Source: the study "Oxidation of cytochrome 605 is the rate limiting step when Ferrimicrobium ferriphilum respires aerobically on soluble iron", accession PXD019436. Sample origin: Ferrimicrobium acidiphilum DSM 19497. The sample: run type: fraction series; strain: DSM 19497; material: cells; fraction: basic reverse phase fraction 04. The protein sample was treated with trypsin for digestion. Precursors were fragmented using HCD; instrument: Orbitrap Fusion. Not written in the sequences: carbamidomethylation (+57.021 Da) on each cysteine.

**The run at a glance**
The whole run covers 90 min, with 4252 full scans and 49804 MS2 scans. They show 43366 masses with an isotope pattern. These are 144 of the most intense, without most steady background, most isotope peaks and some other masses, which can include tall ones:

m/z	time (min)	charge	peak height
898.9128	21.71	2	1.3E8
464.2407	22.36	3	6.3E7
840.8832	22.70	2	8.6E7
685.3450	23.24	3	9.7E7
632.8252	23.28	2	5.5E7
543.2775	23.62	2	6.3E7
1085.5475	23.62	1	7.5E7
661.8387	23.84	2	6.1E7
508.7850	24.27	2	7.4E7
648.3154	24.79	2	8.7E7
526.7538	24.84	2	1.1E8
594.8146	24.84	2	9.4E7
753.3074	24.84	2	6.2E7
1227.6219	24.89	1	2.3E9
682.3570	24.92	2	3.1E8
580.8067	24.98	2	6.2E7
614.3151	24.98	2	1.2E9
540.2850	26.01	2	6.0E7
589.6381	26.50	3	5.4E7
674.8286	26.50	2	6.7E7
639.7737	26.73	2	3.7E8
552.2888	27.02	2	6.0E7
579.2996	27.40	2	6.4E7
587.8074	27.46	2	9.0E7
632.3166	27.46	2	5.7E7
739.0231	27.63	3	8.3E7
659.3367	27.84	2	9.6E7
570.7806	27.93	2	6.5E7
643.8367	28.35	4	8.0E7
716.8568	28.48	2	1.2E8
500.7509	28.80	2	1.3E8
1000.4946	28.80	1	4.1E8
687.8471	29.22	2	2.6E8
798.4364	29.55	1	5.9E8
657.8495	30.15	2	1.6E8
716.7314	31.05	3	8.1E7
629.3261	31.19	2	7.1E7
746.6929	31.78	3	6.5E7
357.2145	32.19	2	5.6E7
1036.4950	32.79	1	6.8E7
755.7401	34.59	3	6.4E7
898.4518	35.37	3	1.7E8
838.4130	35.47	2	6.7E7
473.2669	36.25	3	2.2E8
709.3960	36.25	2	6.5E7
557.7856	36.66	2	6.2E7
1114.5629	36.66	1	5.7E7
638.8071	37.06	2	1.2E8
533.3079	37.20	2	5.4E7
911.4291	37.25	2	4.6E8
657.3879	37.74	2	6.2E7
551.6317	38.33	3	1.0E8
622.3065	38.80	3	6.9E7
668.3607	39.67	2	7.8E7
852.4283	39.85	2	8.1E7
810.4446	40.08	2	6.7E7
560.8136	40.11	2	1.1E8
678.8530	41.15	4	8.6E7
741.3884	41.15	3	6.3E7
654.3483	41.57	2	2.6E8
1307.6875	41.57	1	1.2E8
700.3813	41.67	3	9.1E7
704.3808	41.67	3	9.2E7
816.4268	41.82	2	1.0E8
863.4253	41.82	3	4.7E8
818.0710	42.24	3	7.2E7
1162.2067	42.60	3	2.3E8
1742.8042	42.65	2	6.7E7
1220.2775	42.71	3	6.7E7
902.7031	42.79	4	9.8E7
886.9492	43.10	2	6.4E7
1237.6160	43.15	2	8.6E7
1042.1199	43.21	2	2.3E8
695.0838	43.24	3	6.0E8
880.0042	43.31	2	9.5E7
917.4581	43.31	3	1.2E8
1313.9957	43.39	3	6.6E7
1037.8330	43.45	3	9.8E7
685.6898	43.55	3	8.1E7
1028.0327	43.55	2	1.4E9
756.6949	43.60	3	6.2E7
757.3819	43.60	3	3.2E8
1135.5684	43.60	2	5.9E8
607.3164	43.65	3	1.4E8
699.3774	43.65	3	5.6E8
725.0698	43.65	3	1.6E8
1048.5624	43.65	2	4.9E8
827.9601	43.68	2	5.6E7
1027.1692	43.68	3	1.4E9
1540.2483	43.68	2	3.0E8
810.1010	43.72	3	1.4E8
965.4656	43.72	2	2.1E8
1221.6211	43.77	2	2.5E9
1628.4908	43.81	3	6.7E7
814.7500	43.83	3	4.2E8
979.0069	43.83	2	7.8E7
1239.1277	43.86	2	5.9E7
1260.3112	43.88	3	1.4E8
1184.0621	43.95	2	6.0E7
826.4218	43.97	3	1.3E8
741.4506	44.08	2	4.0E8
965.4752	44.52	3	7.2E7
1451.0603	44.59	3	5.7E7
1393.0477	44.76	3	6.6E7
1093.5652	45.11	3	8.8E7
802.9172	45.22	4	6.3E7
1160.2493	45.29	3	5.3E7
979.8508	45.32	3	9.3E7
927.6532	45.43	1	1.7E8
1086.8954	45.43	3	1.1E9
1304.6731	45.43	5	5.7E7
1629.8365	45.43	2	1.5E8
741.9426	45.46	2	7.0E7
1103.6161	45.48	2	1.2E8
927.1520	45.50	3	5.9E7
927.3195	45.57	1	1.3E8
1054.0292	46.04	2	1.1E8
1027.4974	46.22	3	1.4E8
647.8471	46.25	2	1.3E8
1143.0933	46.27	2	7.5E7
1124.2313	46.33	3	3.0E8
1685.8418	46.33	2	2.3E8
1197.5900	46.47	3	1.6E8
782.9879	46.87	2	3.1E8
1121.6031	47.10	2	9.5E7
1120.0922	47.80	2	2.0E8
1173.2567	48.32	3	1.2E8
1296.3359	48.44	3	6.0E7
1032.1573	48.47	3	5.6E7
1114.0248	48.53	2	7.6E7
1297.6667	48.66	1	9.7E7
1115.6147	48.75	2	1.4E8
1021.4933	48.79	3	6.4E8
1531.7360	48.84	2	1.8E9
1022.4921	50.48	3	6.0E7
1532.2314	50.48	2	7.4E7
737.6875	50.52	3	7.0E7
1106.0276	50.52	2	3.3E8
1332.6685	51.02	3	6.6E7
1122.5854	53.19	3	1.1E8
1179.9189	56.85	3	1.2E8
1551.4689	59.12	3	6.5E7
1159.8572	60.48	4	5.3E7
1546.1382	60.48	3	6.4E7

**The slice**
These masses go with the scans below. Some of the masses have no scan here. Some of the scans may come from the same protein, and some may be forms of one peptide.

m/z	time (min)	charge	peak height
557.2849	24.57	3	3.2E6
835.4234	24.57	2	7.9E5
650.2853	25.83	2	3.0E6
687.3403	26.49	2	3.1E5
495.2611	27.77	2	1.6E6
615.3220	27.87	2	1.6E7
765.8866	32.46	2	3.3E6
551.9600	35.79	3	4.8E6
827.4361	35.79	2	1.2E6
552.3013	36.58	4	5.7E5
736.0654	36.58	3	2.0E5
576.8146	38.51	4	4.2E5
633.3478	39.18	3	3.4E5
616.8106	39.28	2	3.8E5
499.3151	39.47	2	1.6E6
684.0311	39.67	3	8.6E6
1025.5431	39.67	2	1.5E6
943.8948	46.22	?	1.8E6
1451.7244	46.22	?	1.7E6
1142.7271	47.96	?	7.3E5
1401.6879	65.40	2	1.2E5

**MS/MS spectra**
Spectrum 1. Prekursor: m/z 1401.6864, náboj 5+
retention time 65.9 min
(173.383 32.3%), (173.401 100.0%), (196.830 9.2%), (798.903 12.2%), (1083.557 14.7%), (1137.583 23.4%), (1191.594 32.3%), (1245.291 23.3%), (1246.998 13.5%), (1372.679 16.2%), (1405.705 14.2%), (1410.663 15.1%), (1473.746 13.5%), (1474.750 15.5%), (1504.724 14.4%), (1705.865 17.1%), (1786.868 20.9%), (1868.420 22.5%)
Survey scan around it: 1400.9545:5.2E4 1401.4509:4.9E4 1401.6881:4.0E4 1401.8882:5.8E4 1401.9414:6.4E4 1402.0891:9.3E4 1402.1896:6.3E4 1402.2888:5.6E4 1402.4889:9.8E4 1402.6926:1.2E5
What each peak is: no assignments
Best candidate: not identified

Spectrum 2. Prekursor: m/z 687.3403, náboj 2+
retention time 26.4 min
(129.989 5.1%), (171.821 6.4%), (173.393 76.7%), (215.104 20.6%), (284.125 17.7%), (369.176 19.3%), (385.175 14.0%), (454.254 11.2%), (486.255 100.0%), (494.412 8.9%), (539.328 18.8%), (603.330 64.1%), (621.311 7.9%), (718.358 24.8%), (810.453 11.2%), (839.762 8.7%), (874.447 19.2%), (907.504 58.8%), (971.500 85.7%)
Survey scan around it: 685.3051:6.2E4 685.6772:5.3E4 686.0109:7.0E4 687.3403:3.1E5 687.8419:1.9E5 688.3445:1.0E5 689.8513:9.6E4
What each peak is: y5 at 603.330 | y6 at 718.358 | y8 at 874.447 | y9 at 971.500 | y9 2+ at 486.255 | b2 at 215.104 | y5-CH4SO at 539.328 | y8-CH4SO at 810.453 | y9-CH4SO at 907.504 | y9-CH4SO 2+ at 454.254 | b3-H2O at 284.125 | b4-H2O at 385.175 | PGVD internal at 369.176
Best candidate: VDSTPGVDPIAM[Oxidation]R [0.90]
Source protein: Helicase IV (helD, A0A0D8FYP0)

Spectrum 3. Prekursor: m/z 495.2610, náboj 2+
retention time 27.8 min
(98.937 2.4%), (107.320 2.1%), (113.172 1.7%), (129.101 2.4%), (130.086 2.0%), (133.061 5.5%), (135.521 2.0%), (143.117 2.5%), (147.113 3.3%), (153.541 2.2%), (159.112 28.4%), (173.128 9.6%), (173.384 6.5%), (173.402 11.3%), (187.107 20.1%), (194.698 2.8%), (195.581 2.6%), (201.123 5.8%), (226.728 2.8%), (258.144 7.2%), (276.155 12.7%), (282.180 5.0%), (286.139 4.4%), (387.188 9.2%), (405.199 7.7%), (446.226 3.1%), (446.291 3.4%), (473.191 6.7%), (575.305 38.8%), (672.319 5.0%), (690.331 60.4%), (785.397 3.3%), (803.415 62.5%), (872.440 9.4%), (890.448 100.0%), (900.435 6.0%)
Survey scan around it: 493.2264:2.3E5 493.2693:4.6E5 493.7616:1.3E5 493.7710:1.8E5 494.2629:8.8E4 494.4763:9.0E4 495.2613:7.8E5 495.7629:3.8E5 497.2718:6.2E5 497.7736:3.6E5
What each peak is: y1 at 147.113 | y2 at 276.155 | y3 at 405.199 | y5 at 575.305 | y6 at 690.331 | y7 at 803.415 | y8 at 890.448 | b2 at 187.107 | y1-H2O at 129.101 | y1-NH3 at 130.086 | y2-H2O at 258.144 | y3-H2O at 387.188 | y6-H2O at 672.319 | y7-H2O at 785.397 | y8-H2O at 872.440 | b3-H2O at 282.180 | a2 at 159.112 | SL-CO internal at 173.128 | SL internal at 201.123 | LDG internal at 286.139
Best candidate: VSLDGLEEK [0.99]
Source protein: Valine--tRNA ligase (valS, A0A0D8FVX9)

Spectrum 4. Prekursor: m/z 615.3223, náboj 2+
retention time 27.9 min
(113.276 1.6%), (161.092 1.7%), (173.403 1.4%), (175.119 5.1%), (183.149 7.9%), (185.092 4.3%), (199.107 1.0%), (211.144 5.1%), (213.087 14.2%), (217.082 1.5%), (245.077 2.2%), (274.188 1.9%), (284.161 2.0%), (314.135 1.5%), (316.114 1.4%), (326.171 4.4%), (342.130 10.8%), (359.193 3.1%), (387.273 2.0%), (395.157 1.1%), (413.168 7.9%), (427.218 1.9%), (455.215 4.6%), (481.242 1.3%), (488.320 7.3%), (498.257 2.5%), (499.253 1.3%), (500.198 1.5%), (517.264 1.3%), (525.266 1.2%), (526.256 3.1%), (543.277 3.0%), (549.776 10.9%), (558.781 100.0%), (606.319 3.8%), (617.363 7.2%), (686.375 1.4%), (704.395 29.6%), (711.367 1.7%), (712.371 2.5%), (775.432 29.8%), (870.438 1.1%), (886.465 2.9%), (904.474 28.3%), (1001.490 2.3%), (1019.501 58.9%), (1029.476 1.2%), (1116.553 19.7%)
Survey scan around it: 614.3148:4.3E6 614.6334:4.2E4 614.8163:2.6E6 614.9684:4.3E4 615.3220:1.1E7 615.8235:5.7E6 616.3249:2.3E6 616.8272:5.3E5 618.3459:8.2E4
What each peak is: y1 at 175.119 | y2 at 274.188 | y3 at 387.273 | y4 at 488.320 | y5 at 617.363 | y6 at 704.395 | y7 at 775.432 | y8 at 904.474 | y9 at 1019.501 | y10 at 1116.553 | y10 2+ at 558.781 | b2 at 211.144 | b3 at 326.171 | b4 at 455.215 | b5 at 526.256 | y8-H2O at 886.465 | y9-H2O at 1001.490 | y10-H2O 2+ at 549.776 | a2 at 183.149 | a4 at 427.218 | a5 at 498.257 | prec-H2O 2+ at 606.319 | PD-CO internal at 185.092 | PD internal at 213.087 | SE internal at 217.082 | DE internal at 245.077 | DEA internal at 316.114 | PDE internal at 342.130 | PDEA internal at 413.168 | PDEAS internal at 500.198
Best candidate: LPDEASETLVR [0.99]
Source protein: Serine/threonine phosphatase stp (stp2, A0A0D8FTE3)

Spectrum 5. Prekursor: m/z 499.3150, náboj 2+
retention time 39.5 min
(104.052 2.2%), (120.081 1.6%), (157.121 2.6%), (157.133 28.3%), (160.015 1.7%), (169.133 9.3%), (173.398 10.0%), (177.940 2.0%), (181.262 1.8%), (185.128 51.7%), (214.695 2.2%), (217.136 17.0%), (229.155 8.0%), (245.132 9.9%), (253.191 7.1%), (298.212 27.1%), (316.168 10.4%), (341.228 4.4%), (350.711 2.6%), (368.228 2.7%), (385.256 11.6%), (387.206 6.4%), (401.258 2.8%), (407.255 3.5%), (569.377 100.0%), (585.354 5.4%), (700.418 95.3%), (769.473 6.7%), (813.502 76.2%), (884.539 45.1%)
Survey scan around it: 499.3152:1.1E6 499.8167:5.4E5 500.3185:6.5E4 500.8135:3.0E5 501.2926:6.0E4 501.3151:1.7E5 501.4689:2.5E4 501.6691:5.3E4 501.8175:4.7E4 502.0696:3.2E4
What each peak is: y2 at 229.155 | y3 at 385.256 | y5 at 569.377 | y6 at 700.418 | y6 2+ at 350.711 | y7 at 813.502 | y7 2+ at 407.255 | y8 at 884.539 | b2 at 185.128 | b3 at 298.212 | b7 at 769.473 | y3-NH3 at 368.228 | a2 at 157.133 | LM-CO internal at 217.136 | LM internal at 245.132 | ALM internal at 316.168 | AIR internal at 341.228 | ALMA internal at 387.206 | immonium M at 104.052
Best candidate: IALMAIRPL [0.99]
Source protein: Glucose-1-phosphate thymidylyltransferase (rmlA, A0A0D8FY68)

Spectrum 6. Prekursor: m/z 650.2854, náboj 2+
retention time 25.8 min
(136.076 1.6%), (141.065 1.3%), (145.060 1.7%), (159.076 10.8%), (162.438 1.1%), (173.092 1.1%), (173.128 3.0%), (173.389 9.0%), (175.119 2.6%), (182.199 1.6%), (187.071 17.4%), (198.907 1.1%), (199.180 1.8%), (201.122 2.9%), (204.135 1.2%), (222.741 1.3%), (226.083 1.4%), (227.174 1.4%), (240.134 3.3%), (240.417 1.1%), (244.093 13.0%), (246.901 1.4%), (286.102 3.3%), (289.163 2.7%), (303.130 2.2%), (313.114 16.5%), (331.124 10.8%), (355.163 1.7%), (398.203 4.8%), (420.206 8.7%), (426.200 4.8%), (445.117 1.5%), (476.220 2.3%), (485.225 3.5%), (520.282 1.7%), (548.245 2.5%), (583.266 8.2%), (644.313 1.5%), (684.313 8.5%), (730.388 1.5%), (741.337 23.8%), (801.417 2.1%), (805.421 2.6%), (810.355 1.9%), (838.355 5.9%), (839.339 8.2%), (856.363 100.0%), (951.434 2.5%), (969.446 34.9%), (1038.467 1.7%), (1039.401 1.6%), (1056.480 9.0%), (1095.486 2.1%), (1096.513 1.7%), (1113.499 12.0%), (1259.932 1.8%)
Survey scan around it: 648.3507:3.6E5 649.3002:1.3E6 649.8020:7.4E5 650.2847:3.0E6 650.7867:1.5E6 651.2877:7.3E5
What each peak is: y1 at 175.119 | y2 at 289.163 | y3 at 420.206 | y4 at 583.266 | y5 at 684.313 | y6 at 741.337 | y7 at 856.363 | y8 at 969.446 | y8 2+ at 485.225 | y9 at 1056.480 | y10 at 1113.499 | b2 at 187.071 | b3 at 244.093 | b4 at 331.124 | y7-H2O at 838.355 | y7-NH3 at 839.339 | y8-H2O at 951.434 | y8-H2O 2+ at 476.220 | y9-H2O at 1038.467 | y10-H2O at 1095.486 | y10-H2O 2+ at 548.245 | b3-H2O at 226.083 | b4-H2O at 313.114 | b5-H2O at 426.200 | a2 at 159.076 | a4 at 303.130 | GS internal at 145.060 | SL-CO internal at 173.128 | SL internal at 201.122 | immonium Y at 136.076
Best candidate: DAGSLN[Deamidated]GTYMNR [0.99]
Source protein: Glycogen accumulation regulator GarA (garA, A0A0D8FXM3)

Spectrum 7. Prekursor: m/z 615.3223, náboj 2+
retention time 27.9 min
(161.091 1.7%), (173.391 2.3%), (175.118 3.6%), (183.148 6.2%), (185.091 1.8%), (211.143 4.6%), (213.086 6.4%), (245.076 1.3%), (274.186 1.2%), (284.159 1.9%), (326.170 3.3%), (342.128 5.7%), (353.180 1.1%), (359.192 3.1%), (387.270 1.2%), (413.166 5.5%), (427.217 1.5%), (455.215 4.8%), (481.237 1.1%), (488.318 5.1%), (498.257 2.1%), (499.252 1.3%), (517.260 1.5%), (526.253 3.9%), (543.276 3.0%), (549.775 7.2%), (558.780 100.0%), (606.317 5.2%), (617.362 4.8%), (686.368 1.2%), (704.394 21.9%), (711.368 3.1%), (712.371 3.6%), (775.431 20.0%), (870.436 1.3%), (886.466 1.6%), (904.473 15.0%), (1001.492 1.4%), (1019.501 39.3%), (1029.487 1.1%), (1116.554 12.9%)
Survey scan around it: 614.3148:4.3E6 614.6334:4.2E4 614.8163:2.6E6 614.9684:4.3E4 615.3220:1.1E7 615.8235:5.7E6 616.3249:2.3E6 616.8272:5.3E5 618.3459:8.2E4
Same precursor as scan 4 and at about the same time. The peaks in common include that scan's y4, y5, y6, y7, y8, y9, y10 and y10 2+.
What each peak is: y1 at 175.118 | y2 at 274.186 | y3 at 387.270 | y4 at 488.318 | y5 at 617.362 | y6 at 704.394 | y7 at 775.431 | y8 at 904.473 | y9 at 1019.501 | y10 at 1116.554 | y10 2+ at 558.780 | b2 at 211.143 | b3 at 326.170 | b4 at 455.215 | b5 at 526.253 | y8-H2O at 886.466 | y9-H2O at 1001.492 | y10-H2O 2+ at 549.775 | a2 at 183.148 | a4 at 427.217 | a5 at 498.257 | prec-H2O 2+ at 606.317 | PD-CO internal at 185.091 | PD internal at 213.086 | DE internal at 245.076 | PDE internal at 342.128 | PDEA internal at 413.166
Best candidate: LPDEASETLVR [0.99]
Source protein: Serine/threonine phosphatase stp (stp2, A0A0D8FTE3)

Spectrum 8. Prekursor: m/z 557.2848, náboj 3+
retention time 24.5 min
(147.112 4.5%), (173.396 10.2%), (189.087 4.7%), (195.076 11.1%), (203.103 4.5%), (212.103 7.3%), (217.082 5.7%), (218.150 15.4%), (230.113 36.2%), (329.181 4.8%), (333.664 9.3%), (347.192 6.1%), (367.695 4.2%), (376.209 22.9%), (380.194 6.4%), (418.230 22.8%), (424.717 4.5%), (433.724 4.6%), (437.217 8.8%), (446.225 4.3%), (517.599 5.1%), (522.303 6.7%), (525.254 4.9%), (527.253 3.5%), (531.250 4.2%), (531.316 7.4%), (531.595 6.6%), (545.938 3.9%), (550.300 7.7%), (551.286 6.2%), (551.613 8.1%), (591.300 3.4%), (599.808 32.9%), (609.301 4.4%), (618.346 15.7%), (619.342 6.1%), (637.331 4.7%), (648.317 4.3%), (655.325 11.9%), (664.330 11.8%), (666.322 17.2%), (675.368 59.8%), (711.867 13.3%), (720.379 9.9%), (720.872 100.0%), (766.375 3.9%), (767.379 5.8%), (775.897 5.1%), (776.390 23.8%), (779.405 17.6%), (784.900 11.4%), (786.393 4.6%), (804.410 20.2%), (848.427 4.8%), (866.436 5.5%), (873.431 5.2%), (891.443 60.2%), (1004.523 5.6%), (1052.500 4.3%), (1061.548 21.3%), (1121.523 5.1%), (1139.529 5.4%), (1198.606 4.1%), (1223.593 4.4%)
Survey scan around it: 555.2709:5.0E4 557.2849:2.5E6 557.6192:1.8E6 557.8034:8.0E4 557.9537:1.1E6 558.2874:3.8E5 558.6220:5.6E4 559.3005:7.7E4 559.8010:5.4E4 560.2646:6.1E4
What each peak is: y1 at 147.112 | y2 at 218.150 | y3 at 347.192 | y4 at 418.230 | y5 at 531.316 | y6 at 618.346 | y7 at 675.368 | y8 at 804.410 | y9 at 891.443 | y9 2+ at 446.225 | y10 at 1004.523 | y11 at 1061.548 | y12 at 1198.606 | y12 2+ at 599.808 | y13 2+ at 664.330 | y14 2+ at 720.872 | y15 2+ at 784.900 | b2 at 230.113 | b5 at 609.301 | b6 at 666.322 | b6 2+ at 333.664 | b7 at 779.405 | b8 at 866.436 | b8 2+ at 433.724 | b10 at 1052.500 | b11 at 1139.529 | y7-H2O 2+ at 329.181 | y8-H2O at 786.393 | y9-H2O at 873.431 | y9-H2O 2+ at 437.217 | y13-H2O 2+ at 655.325 | y14-H2O 2+ at 711.867 | y15-H2O 2+ at 775.897 | y15-NH3 2+ at 776.390 | b2-H2O at 212.103 | b8-H2O at 848.427 | b8-H2O 2+ at 424.717 | b11-H2O at 1121.523 | prec-H2O 3+ at 551.286 | prec-NH3 3+ at 551.613 | SE-CO internal at 189.087 | SE internal at 217.082 | IQ[Deamidated]H internal at 380.194
Best candidate: TQIQ[Deamidated]HGISEGSLAQ[Deamidated]AK [0.98]
Source protein: Serine/threonine phosphatase stp (stp2, A0A0D8FTE3)

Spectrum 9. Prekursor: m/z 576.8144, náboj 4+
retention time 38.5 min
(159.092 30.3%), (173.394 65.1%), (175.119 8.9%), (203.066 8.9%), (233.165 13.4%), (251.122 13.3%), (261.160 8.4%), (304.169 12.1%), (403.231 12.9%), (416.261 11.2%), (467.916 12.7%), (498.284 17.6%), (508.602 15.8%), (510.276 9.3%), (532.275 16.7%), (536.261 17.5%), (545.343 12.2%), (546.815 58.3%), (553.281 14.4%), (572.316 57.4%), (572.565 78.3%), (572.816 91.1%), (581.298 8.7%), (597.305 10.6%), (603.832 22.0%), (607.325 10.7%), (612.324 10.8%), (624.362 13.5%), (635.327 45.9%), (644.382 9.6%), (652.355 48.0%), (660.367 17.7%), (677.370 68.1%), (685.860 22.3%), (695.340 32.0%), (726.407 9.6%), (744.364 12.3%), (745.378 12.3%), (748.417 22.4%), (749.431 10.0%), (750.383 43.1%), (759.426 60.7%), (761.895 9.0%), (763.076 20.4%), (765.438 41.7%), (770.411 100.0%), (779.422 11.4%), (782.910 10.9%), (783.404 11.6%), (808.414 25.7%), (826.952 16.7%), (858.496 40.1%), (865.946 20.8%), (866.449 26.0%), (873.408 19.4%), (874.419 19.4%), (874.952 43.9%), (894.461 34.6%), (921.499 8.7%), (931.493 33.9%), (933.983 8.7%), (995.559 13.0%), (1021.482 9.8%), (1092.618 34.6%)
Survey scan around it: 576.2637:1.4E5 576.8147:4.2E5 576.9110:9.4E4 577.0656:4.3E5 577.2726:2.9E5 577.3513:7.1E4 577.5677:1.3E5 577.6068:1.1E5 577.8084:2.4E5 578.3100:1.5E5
What each peak is: y1 at 175.119 | y5 at 545.343 | y6 at 660.367 | y7 at 759.426 | y8 at 858.496 | y9 at 995.559 | y9 2+ at 498.284 | y10 at 1092.618 | y10 2+ at 546.815 | y11 2+ at 603.832 | y12 2+ at 677.370 | y13 2+ at 770.411 | y14 2+ at 826.952 | b6 at 553.281 | b7 at 652.355 | b8 at 765.438 | y13-NH3 2+ at 761.895 | b6-NH3 at 536.261 | b7-NH3 at 635.327 | b8-NH3 at 748.417 | a7 at 624.362 | prec-H2O 4+ at 572.316 | prec-NH3 4+ at 572.565 | immonium W at 159.092 | prec-NH3 4+ M+1 at 572.816
Best candidate: QGRPGGVLWFNPHVVDLTGVR [0.99]
Source protein: Serine/threonine phosphatase stp (stp2, A0A0D8FTE3)

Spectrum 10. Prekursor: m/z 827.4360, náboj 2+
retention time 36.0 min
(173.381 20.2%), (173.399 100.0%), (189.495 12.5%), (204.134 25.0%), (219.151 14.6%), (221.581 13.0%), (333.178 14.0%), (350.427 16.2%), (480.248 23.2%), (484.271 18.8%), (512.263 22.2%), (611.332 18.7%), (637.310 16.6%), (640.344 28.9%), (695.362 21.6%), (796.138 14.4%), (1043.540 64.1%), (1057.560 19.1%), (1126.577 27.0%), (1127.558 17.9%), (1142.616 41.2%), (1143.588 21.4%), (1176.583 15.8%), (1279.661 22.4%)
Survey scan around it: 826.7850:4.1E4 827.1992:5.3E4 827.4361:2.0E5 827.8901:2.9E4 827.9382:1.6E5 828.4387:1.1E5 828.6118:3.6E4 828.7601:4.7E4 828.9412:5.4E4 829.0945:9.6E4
What each peak is: y2 at 204.134 | y3 at 333.178 | y4 at 480.248 | y9 at 1043.540 | y10 at 1142.616 | y11 at 1279.661 | y11 2+ at 640.344 | b4 at 512.263 | b5 at 611.332 | b6-NH3 at 695.362 | b9-H2O at 1057.560 | a2 at 219.151 | a4 at 484.271
Best candidate: VFQHVTLSYVFEGK [0.90]
Source protein: Lipoprotein (FEAC_10140, A0A0D8FVK3)

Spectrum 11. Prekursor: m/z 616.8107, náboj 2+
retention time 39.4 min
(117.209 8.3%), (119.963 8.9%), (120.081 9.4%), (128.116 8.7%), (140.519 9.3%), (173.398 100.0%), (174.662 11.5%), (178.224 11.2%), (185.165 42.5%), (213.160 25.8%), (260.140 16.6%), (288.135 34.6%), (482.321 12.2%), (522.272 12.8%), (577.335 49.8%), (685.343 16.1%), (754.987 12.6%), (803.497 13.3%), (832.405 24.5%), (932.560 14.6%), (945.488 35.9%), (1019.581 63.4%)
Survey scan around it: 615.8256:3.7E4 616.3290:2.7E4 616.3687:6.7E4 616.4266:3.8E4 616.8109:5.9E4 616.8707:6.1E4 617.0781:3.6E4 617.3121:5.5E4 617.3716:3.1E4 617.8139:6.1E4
What each peak is: y4 at 522.272 | y5 at 685.343 | y6 at 832.405 | y7 at 945.488 | b2 at 288.135 | a2 at 260.140 | immonium F at 120.081
Best candidate: TWLFYTM[Oxidation]VR [0.99]
Source protein: Valine--tRNA ligase (valS, A0A0D8FVX9)

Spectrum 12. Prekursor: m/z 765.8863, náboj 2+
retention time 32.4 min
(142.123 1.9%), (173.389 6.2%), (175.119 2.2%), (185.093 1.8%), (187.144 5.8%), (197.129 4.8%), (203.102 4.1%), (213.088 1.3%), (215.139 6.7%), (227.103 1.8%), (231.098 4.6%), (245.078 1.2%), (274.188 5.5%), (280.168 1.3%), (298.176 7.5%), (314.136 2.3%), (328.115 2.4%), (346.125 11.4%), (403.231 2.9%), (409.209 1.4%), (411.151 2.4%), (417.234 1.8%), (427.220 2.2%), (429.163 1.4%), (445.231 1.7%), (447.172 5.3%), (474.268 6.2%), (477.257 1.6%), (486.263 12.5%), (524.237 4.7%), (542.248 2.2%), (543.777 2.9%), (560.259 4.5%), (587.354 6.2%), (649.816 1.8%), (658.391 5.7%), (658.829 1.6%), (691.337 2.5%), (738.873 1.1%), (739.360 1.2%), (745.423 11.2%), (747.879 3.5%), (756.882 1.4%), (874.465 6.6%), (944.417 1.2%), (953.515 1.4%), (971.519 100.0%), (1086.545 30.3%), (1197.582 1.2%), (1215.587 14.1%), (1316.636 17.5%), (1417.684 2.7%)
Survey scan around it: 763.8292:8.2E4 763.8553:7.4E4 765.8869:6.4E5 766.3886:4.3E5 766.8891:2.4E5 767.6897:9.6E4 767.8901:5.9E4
What each peak is: y1 at 175.119 | y2 at 274.188 | y3 at 403.231 | y4 at 474.268 | y5 at 587.354 | y6 at 658.391 | y7 at 745.423 | y8 at 874.465 | y9 at 971.519 | y9 2+ at 486.263 | y10 at 1086.545 | y10 2+ at 543.777 | y11 at 1215.587 | y12 at 1316.636 | y13 at 1417.684 | b2 at 215.139 | b4 at 445.231 | b5 at 560.259 | b9 at 944.417 | y9-H2O at 953.515 | y9-H2O 2+ at 477.257 | y11-H2O at 1197.582 | y12-H2O 2+ at 649.816 | b2-H2O at 197.129 | b3-H2O at 298.176 | b4-H2O at 427.220 | b5-H2O at 542.248 | a2 at 187.144 | a4 at 417.234 | prec-H2O 2+ at 756.882 | DP-CO internal at 185.093 | TT internal at 203.102 | DP internal at 213.088 | PE internal at 227.103 | TE internal at 231.098 | ED internal at 245.078 | PES internal at 314.136 | TED-H2O internal at 328.115 | TED internal at 346.125 | DPES internal at 429.163 | TTED internal at 447.172
Best candidate: LTTEDPESALAEVR [0.99]
Source protein: Carbamoyl phosphate synthase small chain (carA, A0A0D8FTA4)

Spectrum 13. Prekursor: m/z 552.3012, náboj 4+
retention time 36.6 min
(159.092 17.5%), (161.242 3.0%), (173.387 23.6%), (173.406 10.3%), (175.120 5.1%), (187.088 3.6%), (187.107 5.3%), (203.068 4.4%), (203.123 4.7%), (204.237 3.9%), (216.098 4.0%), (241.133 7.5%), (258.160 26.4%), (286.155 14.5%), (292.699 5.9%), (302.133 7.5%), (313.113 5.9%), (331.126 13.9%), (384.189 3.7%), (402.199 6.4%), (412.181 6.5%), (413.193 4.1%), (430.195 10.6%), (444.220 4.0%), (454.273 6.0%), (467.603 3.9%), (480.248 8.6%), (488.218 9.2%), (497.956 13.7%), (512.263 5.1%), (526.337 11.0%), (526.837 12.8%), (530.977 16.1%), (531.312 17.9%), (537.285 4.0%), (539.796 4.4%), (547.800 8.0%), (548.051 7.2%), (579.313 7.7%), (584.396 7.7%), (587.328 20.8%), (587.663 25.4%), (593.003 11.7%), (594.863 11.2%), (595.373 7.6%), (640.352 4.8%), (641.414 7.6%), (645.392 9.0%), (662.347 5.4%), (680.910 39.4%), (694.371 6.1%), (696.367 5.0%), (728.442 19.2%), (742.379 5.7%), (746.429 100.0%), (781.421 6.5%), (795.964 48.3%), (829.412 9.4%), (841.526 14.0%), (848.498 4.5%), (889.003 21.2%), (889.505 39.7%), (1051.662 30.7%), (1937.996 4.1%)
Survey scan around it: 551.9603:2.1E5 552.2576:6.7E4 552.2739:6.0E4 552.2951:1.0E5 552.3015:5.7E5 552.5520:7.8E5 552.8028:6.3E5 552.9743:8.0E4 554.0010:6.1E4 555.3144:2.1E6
What each peak is: y1 at 175.120 | y5 at 584.396 | y5 2+ at 292.699 | y6 at 641.414 | y7 at 728.442 | y8 at 841.526 | y10 at 1051.662 | y10 2+ at 526.337 | y11 2+ at 594.863 | y12 2+ at 645.392 | y13 2+ at 680.910 | y13 3+ at 454.273 | y14 2+ at 746.429 | y14 3+ at 497.956 | y15 2+ at 795.964 | y15 3+ at 530.977 | y16 2+ at 889.003 | y16 3+ at 593.003 | b3 at 216.098 | b4 at 331.126 | b5 at 430.195 | b4-H2O at 313.113 | b5-H2O at 412.181 | a5 at 402.199 | prec-H2O 4+ at 547.800 | prec-NH3 4+ at 548.051 | SD internal at 203.068 | VW-CO internal at 258.160 | VW internal at 286.155 | SDV internal at 302.133 | SDVW internal at 488.218 | immonium W at 159.092 | y10 2+ M+1 at 526.837 | y15 3+ M+1 at 531.312 | y16 2+ M+1 at 889.505
Best candidate: GASDVWVMATHPILSGPAIKR [0.99]
Source protein: Ribose-phosphate pyrophosphokinase (prs, A0A0D8FVT9)
Probably mixed in: VFQHVTLSYVFEGK (3+), giving y4 at 480.248 | b4 at 512.263 | y5 at 579.313 | y6 at 742.379 | y7 at 829.412

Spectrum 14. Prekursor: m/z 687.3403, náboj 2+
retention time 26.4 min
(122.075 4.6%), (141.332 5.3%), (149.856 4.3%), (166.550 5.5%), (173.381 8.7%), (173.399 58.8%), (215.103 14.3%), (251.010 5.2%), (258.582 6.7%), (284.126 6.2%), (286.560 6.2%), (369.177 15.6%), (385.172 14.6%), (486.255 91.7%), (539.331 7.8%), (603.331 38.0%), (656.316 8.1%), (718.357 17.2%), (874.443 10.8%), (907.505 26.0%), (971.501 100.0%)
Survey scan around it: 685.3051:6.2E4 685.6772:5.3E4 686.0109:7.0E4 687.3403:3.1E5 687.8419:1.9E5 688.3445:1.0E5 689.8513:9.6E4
The same precursor as scan 2 and at about the same time. The peaks in common include scan 2's b2, y5, y6, y8, y9 and y9 2+.
What each peak is: y5 at 603.331 | y6 at 718.357 | y8 at 874.443 | y9 at 971.501 | y9 2+ at 486.255 | b2 at 215.103 | y5-CH4SO at 539.331 | y9-CH4SO at 907.505 | b3-H2O at 284.126 | b4-H2O at 385.172 | PGVD internal at 369.177
Best candidate: VDSTPGVDPIAM[Oxidation]R [0.90]
Source protein: Helicase IV (helD, A0A0D8FYP0)

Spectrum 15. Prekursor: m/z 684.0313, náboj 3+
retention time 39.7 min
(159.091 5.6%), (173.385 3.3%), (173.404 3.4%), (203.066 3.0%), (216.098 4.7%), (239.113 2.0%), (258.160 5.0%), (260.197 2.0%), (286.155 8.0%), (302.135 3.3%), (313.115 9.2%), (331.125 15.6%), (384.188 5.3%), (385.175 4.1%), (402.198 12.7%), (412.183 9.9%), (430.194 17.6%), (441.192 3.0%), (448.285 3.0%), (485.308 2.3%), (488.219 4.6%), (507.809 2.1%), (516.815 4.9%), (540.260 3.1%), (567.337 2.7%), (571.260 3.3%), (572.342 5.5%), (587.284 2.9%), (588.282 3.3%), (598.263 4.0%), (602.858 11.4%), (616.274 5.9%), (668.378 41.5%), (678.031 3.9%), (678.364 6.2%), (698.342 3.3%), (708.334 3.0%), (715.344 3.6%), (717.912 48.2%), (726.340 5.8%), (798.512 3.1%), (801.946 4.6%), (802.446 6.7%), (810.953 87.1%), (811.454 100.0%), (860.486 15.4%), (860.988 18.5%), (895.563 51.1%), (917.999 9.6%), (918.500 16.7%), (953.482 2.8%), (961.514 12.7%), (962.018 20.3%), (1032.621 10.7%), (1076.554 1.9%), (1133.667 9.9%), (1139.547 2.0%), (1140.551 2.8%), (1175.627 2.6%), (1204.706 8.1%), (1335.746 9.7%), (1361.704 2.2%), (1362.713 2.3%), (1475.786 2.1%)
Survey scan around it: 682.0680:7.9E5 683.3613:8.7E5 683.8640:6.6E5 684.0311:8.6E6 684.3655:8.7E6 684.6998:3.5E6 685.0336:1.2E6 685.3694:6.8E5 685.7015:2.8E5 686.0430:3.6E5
Compared with scan 13, this peptide measures about 156.10 Da lighter. The peaks in common include that scan's b3, b4 and b5. Shifted by that mass, divided by the ion's charge: that scan's y6 to 485.308 (y5 here), y7 to 572.342 (y6 here), y10 to 895.563 (y9 here), y10 2+ to 448.285 (y9 2+ here), y11 2+ to 516.815 (y10 2+ here).
What each peak is: y2 at 260.197 | y5 at 485.308 | y6 at 572.342 | y8 at 798.512 | y9 at 895.563 | y9 2+ at 448.285 | y10 at 1032.621 | y10 2+ at 516.815 | y11 at 1133.667 | y11 2+ at 567.337 | y12 at 1204.706 | y12 2+ at 602.858 | y13 at 1335.746 | y13 2+ at 668.378 | y14 2+ at 717.912 | y15 2+ at 810.953 | y16 2+ at 860.486 | y17 2+ at 917.999 | y18 2+ at 961.514 | b3 at 216.098 | b4 at 331.125 | b5 at 430.194 | b6 at 616.274 | b7 at 715.344 | y10-H2O 2+ at 507.809 | y15-H2O 2+ at 801.946 | y15-NH3 2+ at 802.446 | b4-H2O at 313.115 | b5-H2O at 412.183 | b6-H2O at 598.263 | a5 at 402.198 | a6 at 588.282 | prec-H2O 3+ at 678.031 | prec-NH3 3+ at 678.364 | SD internal at 203.066 | TH internal at 239.113 | VW-CO internal at 258.160 | VW internal at 286.155 | SDV internal at 302.135 | MATH internal at 441.192 | immonium W at 159.091 | y15 2+ M+1 at 811.454 | y16 2+ M+1 at 860.988 | y17 2+ M+1 at 918.500 | y18 2+ M+1 at 962.018
Best candidate: GASDVWVMATHPILSGPAIK [0.99]
Source protein: Ribose-phosphate pyrophosphokinase (prs, A0A0D8FVT9)

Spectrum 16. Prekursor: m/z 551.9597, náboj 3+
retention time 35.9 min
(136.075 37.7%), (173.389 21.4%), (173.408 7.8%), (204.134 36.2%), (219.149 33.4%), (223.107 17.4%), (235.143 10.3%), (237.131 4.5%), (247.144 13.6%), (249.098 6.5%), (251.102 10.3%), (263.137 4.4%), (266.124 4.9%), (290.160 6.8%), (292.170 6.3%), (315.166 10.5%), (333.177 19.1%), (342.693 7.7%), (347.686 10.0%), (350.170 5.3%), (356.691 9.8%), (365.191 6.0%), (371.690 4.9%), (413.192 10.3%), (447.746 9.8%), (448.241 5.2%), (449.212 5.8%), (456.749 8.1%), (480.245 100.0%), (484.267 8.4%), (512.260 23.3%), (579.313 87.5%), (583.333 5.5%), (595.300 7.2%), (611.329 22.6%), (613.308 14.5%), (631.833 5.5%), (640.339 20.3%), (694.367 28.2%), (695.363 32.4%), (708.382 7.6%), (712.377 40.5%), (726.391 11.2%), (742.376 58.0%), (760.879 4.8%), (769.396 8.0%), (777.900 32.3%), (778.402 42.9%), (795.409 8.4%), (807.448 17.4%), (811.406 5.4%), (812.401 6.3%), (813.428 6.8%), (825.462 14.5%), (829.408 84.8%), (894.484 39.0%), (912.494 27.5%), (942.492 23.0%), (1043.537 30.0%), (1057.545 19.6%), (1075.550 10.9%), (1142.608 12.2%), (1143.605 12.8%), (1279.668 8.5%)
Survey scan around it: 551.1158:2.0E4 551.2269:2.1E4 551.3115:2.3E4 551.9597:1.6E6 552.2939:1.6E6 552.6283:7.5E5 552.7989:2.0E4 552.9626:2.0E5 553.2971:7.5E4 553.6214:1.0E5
Same neutral mass as scan 10, at another charge and at about the same time. Shared peaks include that scan's b5, y2, y3, y4, y9, y10, y11 and y11 2+.
What each peak is: y2 at 204.134 | y3 at 333.177 | y4 at 480.245 | y5 at 579.313 | y5 2+ at 290.160 | y6 at 742.376 | y6 2+ at 371.690 | y7 at 829.408 | y8 at 942.492 | y9 at 1043.537 | y10 at 1142.608 | y11 at 1279.668 | y11 2+ at 640.339 | y13 2+ at 777.900 | b2 at 247.144 | b4 at 512.260 | b5 at 611.329 | b6 at 712.377 | b6 2+ at 356.691 | b7 at 825.462 | b8 at 912.494 | b8 2+ at 456.749 | b9 at 1075.550 | y3-H2O at 315.166 | b6-H2O at 694.367 | b6-H2O 2+ at 347.686 | b7-H2O at 807.448 | b8-H2O at 894.484 | b8-H2O 2+ at 447.746 | b8-NH3 2+ at 448.241 | b9-H2O at 1057.545 | a2 at 219.149 | a4 at 484.267 | a5 at 583.333 | SY-CO internal at 223.107 | YV-CO internal at 235.143 | SY internal at 251.102 | YV internal at 263.137 | QH internal at 266.124 | SYV internal at 350.170 | QHV internal at 365.191 | FQH internal at 413.192 | immonium Y at 136.075 | y13 2+ M+1 at 778.402 | y10 M+1 at 1143.605
Best candidate: VFQHVTLSYVFEGK [0.99]
Source protein: Lipoprotein (FEAC_10140, A0A0D8FVK3)

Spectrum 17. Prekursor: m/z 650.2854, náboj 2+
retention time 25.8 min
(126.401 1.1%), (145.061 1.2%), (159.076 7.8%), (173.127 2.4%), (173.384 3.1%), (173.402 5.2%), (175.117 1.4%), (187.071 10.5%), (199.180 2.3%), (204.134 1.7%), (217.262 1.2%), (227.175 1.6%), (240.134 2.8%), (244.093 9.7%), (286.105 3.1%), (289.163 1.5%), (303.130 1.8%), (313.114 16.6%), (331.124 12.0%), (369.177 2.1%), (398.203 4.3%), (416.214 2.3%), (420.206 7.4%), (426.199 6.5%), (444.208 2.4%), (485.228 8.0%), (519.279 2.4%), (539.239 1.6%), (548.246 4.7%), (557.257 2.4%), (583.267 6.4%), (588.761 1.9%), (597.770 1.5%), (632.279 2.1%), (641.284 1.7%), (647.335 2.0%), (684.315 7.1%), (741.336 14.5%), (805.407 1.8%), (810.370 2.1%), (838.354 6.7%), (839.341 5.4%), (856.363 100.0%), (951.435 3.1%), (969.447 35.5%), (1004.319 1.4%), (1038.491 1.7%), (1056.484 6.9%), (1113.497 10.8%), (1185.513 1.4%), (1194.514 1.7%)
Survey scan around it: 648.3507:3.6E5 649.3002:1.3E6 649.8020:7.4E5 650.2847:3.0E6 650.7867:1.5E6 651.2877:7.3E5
Same precursor as scan 6 and at about the same time. Recurring here: scan 6's y4, y5, y6, y7, y8, y8 2+, y9 and y10.
What each peak is: y1 at 175.117 | y2 at 289.163 | y3 at 420.206 | y4 at 583.267 | y5 at 684.315 | y6 at 741.336 | y7 at 856.363 | y8 at 969.447 | y8 2+ at 485.228 | y9 at 1056.484 | y10 at 1113.497 | y10 2+ at 557.257 | b2 at 187.071 | b3 at 244.093 | b4 at 331.124 | b5 at 444.208 | y7-H2O at 838.354 | y7-NH3 at 839.341 | y8-H2O at 951.435 | y10-H2O 2+ at 548.246 | b4-H2O at 313.114 | b5-H2O at 426.199 | a2 at 159.076 | a4 at 303.130 | a5 at 416.214 | prec-H2O 2+ at 641.284 | GS internal at 145.061
Best candidate: DAGSLN[Deamidated]GTYMNR [0.99]
Source protein: Glycogen accumulation regulator GarA (garA, A0A0D8FXM3)

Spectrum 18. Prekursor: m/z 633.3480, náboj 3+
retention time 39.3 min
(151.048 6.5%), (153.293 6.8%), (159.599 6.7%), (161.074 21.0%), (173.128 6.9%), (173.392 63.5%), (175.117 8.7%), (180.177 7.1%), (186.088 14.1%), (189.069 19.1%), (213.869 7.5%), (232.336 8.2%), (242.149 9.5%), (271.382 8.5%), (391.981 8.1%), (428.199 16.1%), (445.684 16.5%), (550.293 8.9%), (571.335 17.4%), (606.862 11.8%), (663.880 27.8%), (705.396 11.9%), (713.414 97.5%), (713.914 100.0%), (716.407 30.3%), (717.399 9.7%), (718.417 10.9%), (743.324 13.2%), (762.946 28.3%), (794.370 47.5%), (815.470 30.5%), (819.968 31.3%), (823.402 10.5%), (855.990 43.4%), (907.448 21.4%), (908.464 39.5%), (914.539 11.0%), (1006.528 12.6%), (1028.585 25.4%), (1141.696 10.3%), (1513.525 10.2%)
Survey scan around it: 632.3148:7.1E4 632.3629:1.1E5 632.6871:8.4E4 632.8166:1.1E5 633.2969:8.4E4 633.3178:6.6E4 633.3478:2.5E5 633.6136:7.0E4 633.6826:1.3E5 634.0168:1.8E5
What each peak is: y1 at 175.117 | y7 at 716.407 | y8 at 815.470 | y9 at 914.539 | y10 at 1028.585 | y11 2+ at 571.335 | y12 2+ at 606.862 | y13 2+ at 663.880 | y14 2+ at 713.414 | y15 2+ at 762.946 | y16 2+ at 819.968 | b2 at 189.069 | a2 at 161.074 | AN internal at 186.088 | VAA internal at 242.149 | y14 2+ M+1 at 713.914
Best candidate: GMANVVNALNVVGDVAAKR [0.99]
Source protein: Ribose-phosphate pyrophosphokinase (prs, A0A0D8FVT9)

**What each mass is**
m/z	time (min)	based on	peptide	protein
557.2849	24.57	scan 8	TQIQ[Deamidated]HGISEGSLAQ[Deamidated]AK	stp2
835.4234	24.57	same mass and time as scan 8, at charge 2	TQIQ[Deamidated]HGISEGSLAQ[Deamidated]AK	stp2
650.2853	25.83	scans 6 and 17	DAGSLN[Deamidated]GTYMNR	garA
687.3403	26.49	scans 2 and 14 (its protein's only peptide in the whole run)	VDSTPGVDPIAM[Oxidation]R	helD (rests on one peptide)
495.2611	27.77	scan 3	VSLDGLEEK	valS
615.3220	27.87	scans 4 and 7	LPDEASETLVR	stp2
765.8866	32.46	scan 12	LTTEDPESALAEVR	carA
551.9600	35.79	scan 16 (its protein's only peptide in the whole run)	VFQHVTLSYVFEGK	Lipoprotein (A0A0D8FVK3) (rests on one peptide)
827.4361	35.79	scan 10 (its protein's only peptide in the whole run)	VFQHVTLSYVFEGK	Lipoprotein (A0A0D8FVK3) (rests on one peptide)
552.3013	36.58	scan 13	GASDVWVMATHPILSGPAIKR	prs
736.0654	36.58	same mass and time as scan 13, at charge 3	GASDVWVMATHPILSGPAIKR	prs
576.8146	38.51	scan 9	QGRPGGVLWFNPHVVDLTGVR	stp2
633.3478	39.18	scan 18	GMANVVNALNVVGDVAAKR	prs
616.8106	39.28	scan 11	TWLFYTM[Oxidation]VR	valS
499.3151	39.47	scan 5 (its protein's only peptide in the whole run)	IALMAIRPL	rmlA (rests on one peptide)
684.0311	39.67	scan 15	GASDVWVMATHPILSGPAIK	prs
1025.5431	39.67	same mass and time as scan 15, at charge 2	GASDVWVMATHPILSGPAIK	prs
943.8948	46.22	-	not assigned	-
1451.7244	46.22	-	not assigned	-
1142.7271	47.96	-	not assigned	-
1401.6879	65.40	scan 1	not assigned	-

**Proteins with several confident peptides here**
- Scans 3 and 11: 2 peptides of Valine--tRNA ligase (valS, A0A0D8FVX9). These scans cover residues 8-16 and 544-552 of its 873 residues.
- Scans 4, 7, 8 and 9: 3 peptides of Serine/threonine phosphatase stp (stp2, A0A0D8FTE3). These scans cover residues 202-212, 326-346 and 356-371 of its 392 residues.
- Scans 13, 15 and 18: 3 peptides of Ribose-phosphate pyrophosphokinase (prs, A0A0D8FVT9). These scans cover residues 202-220 and 245-265 of its 323 residues.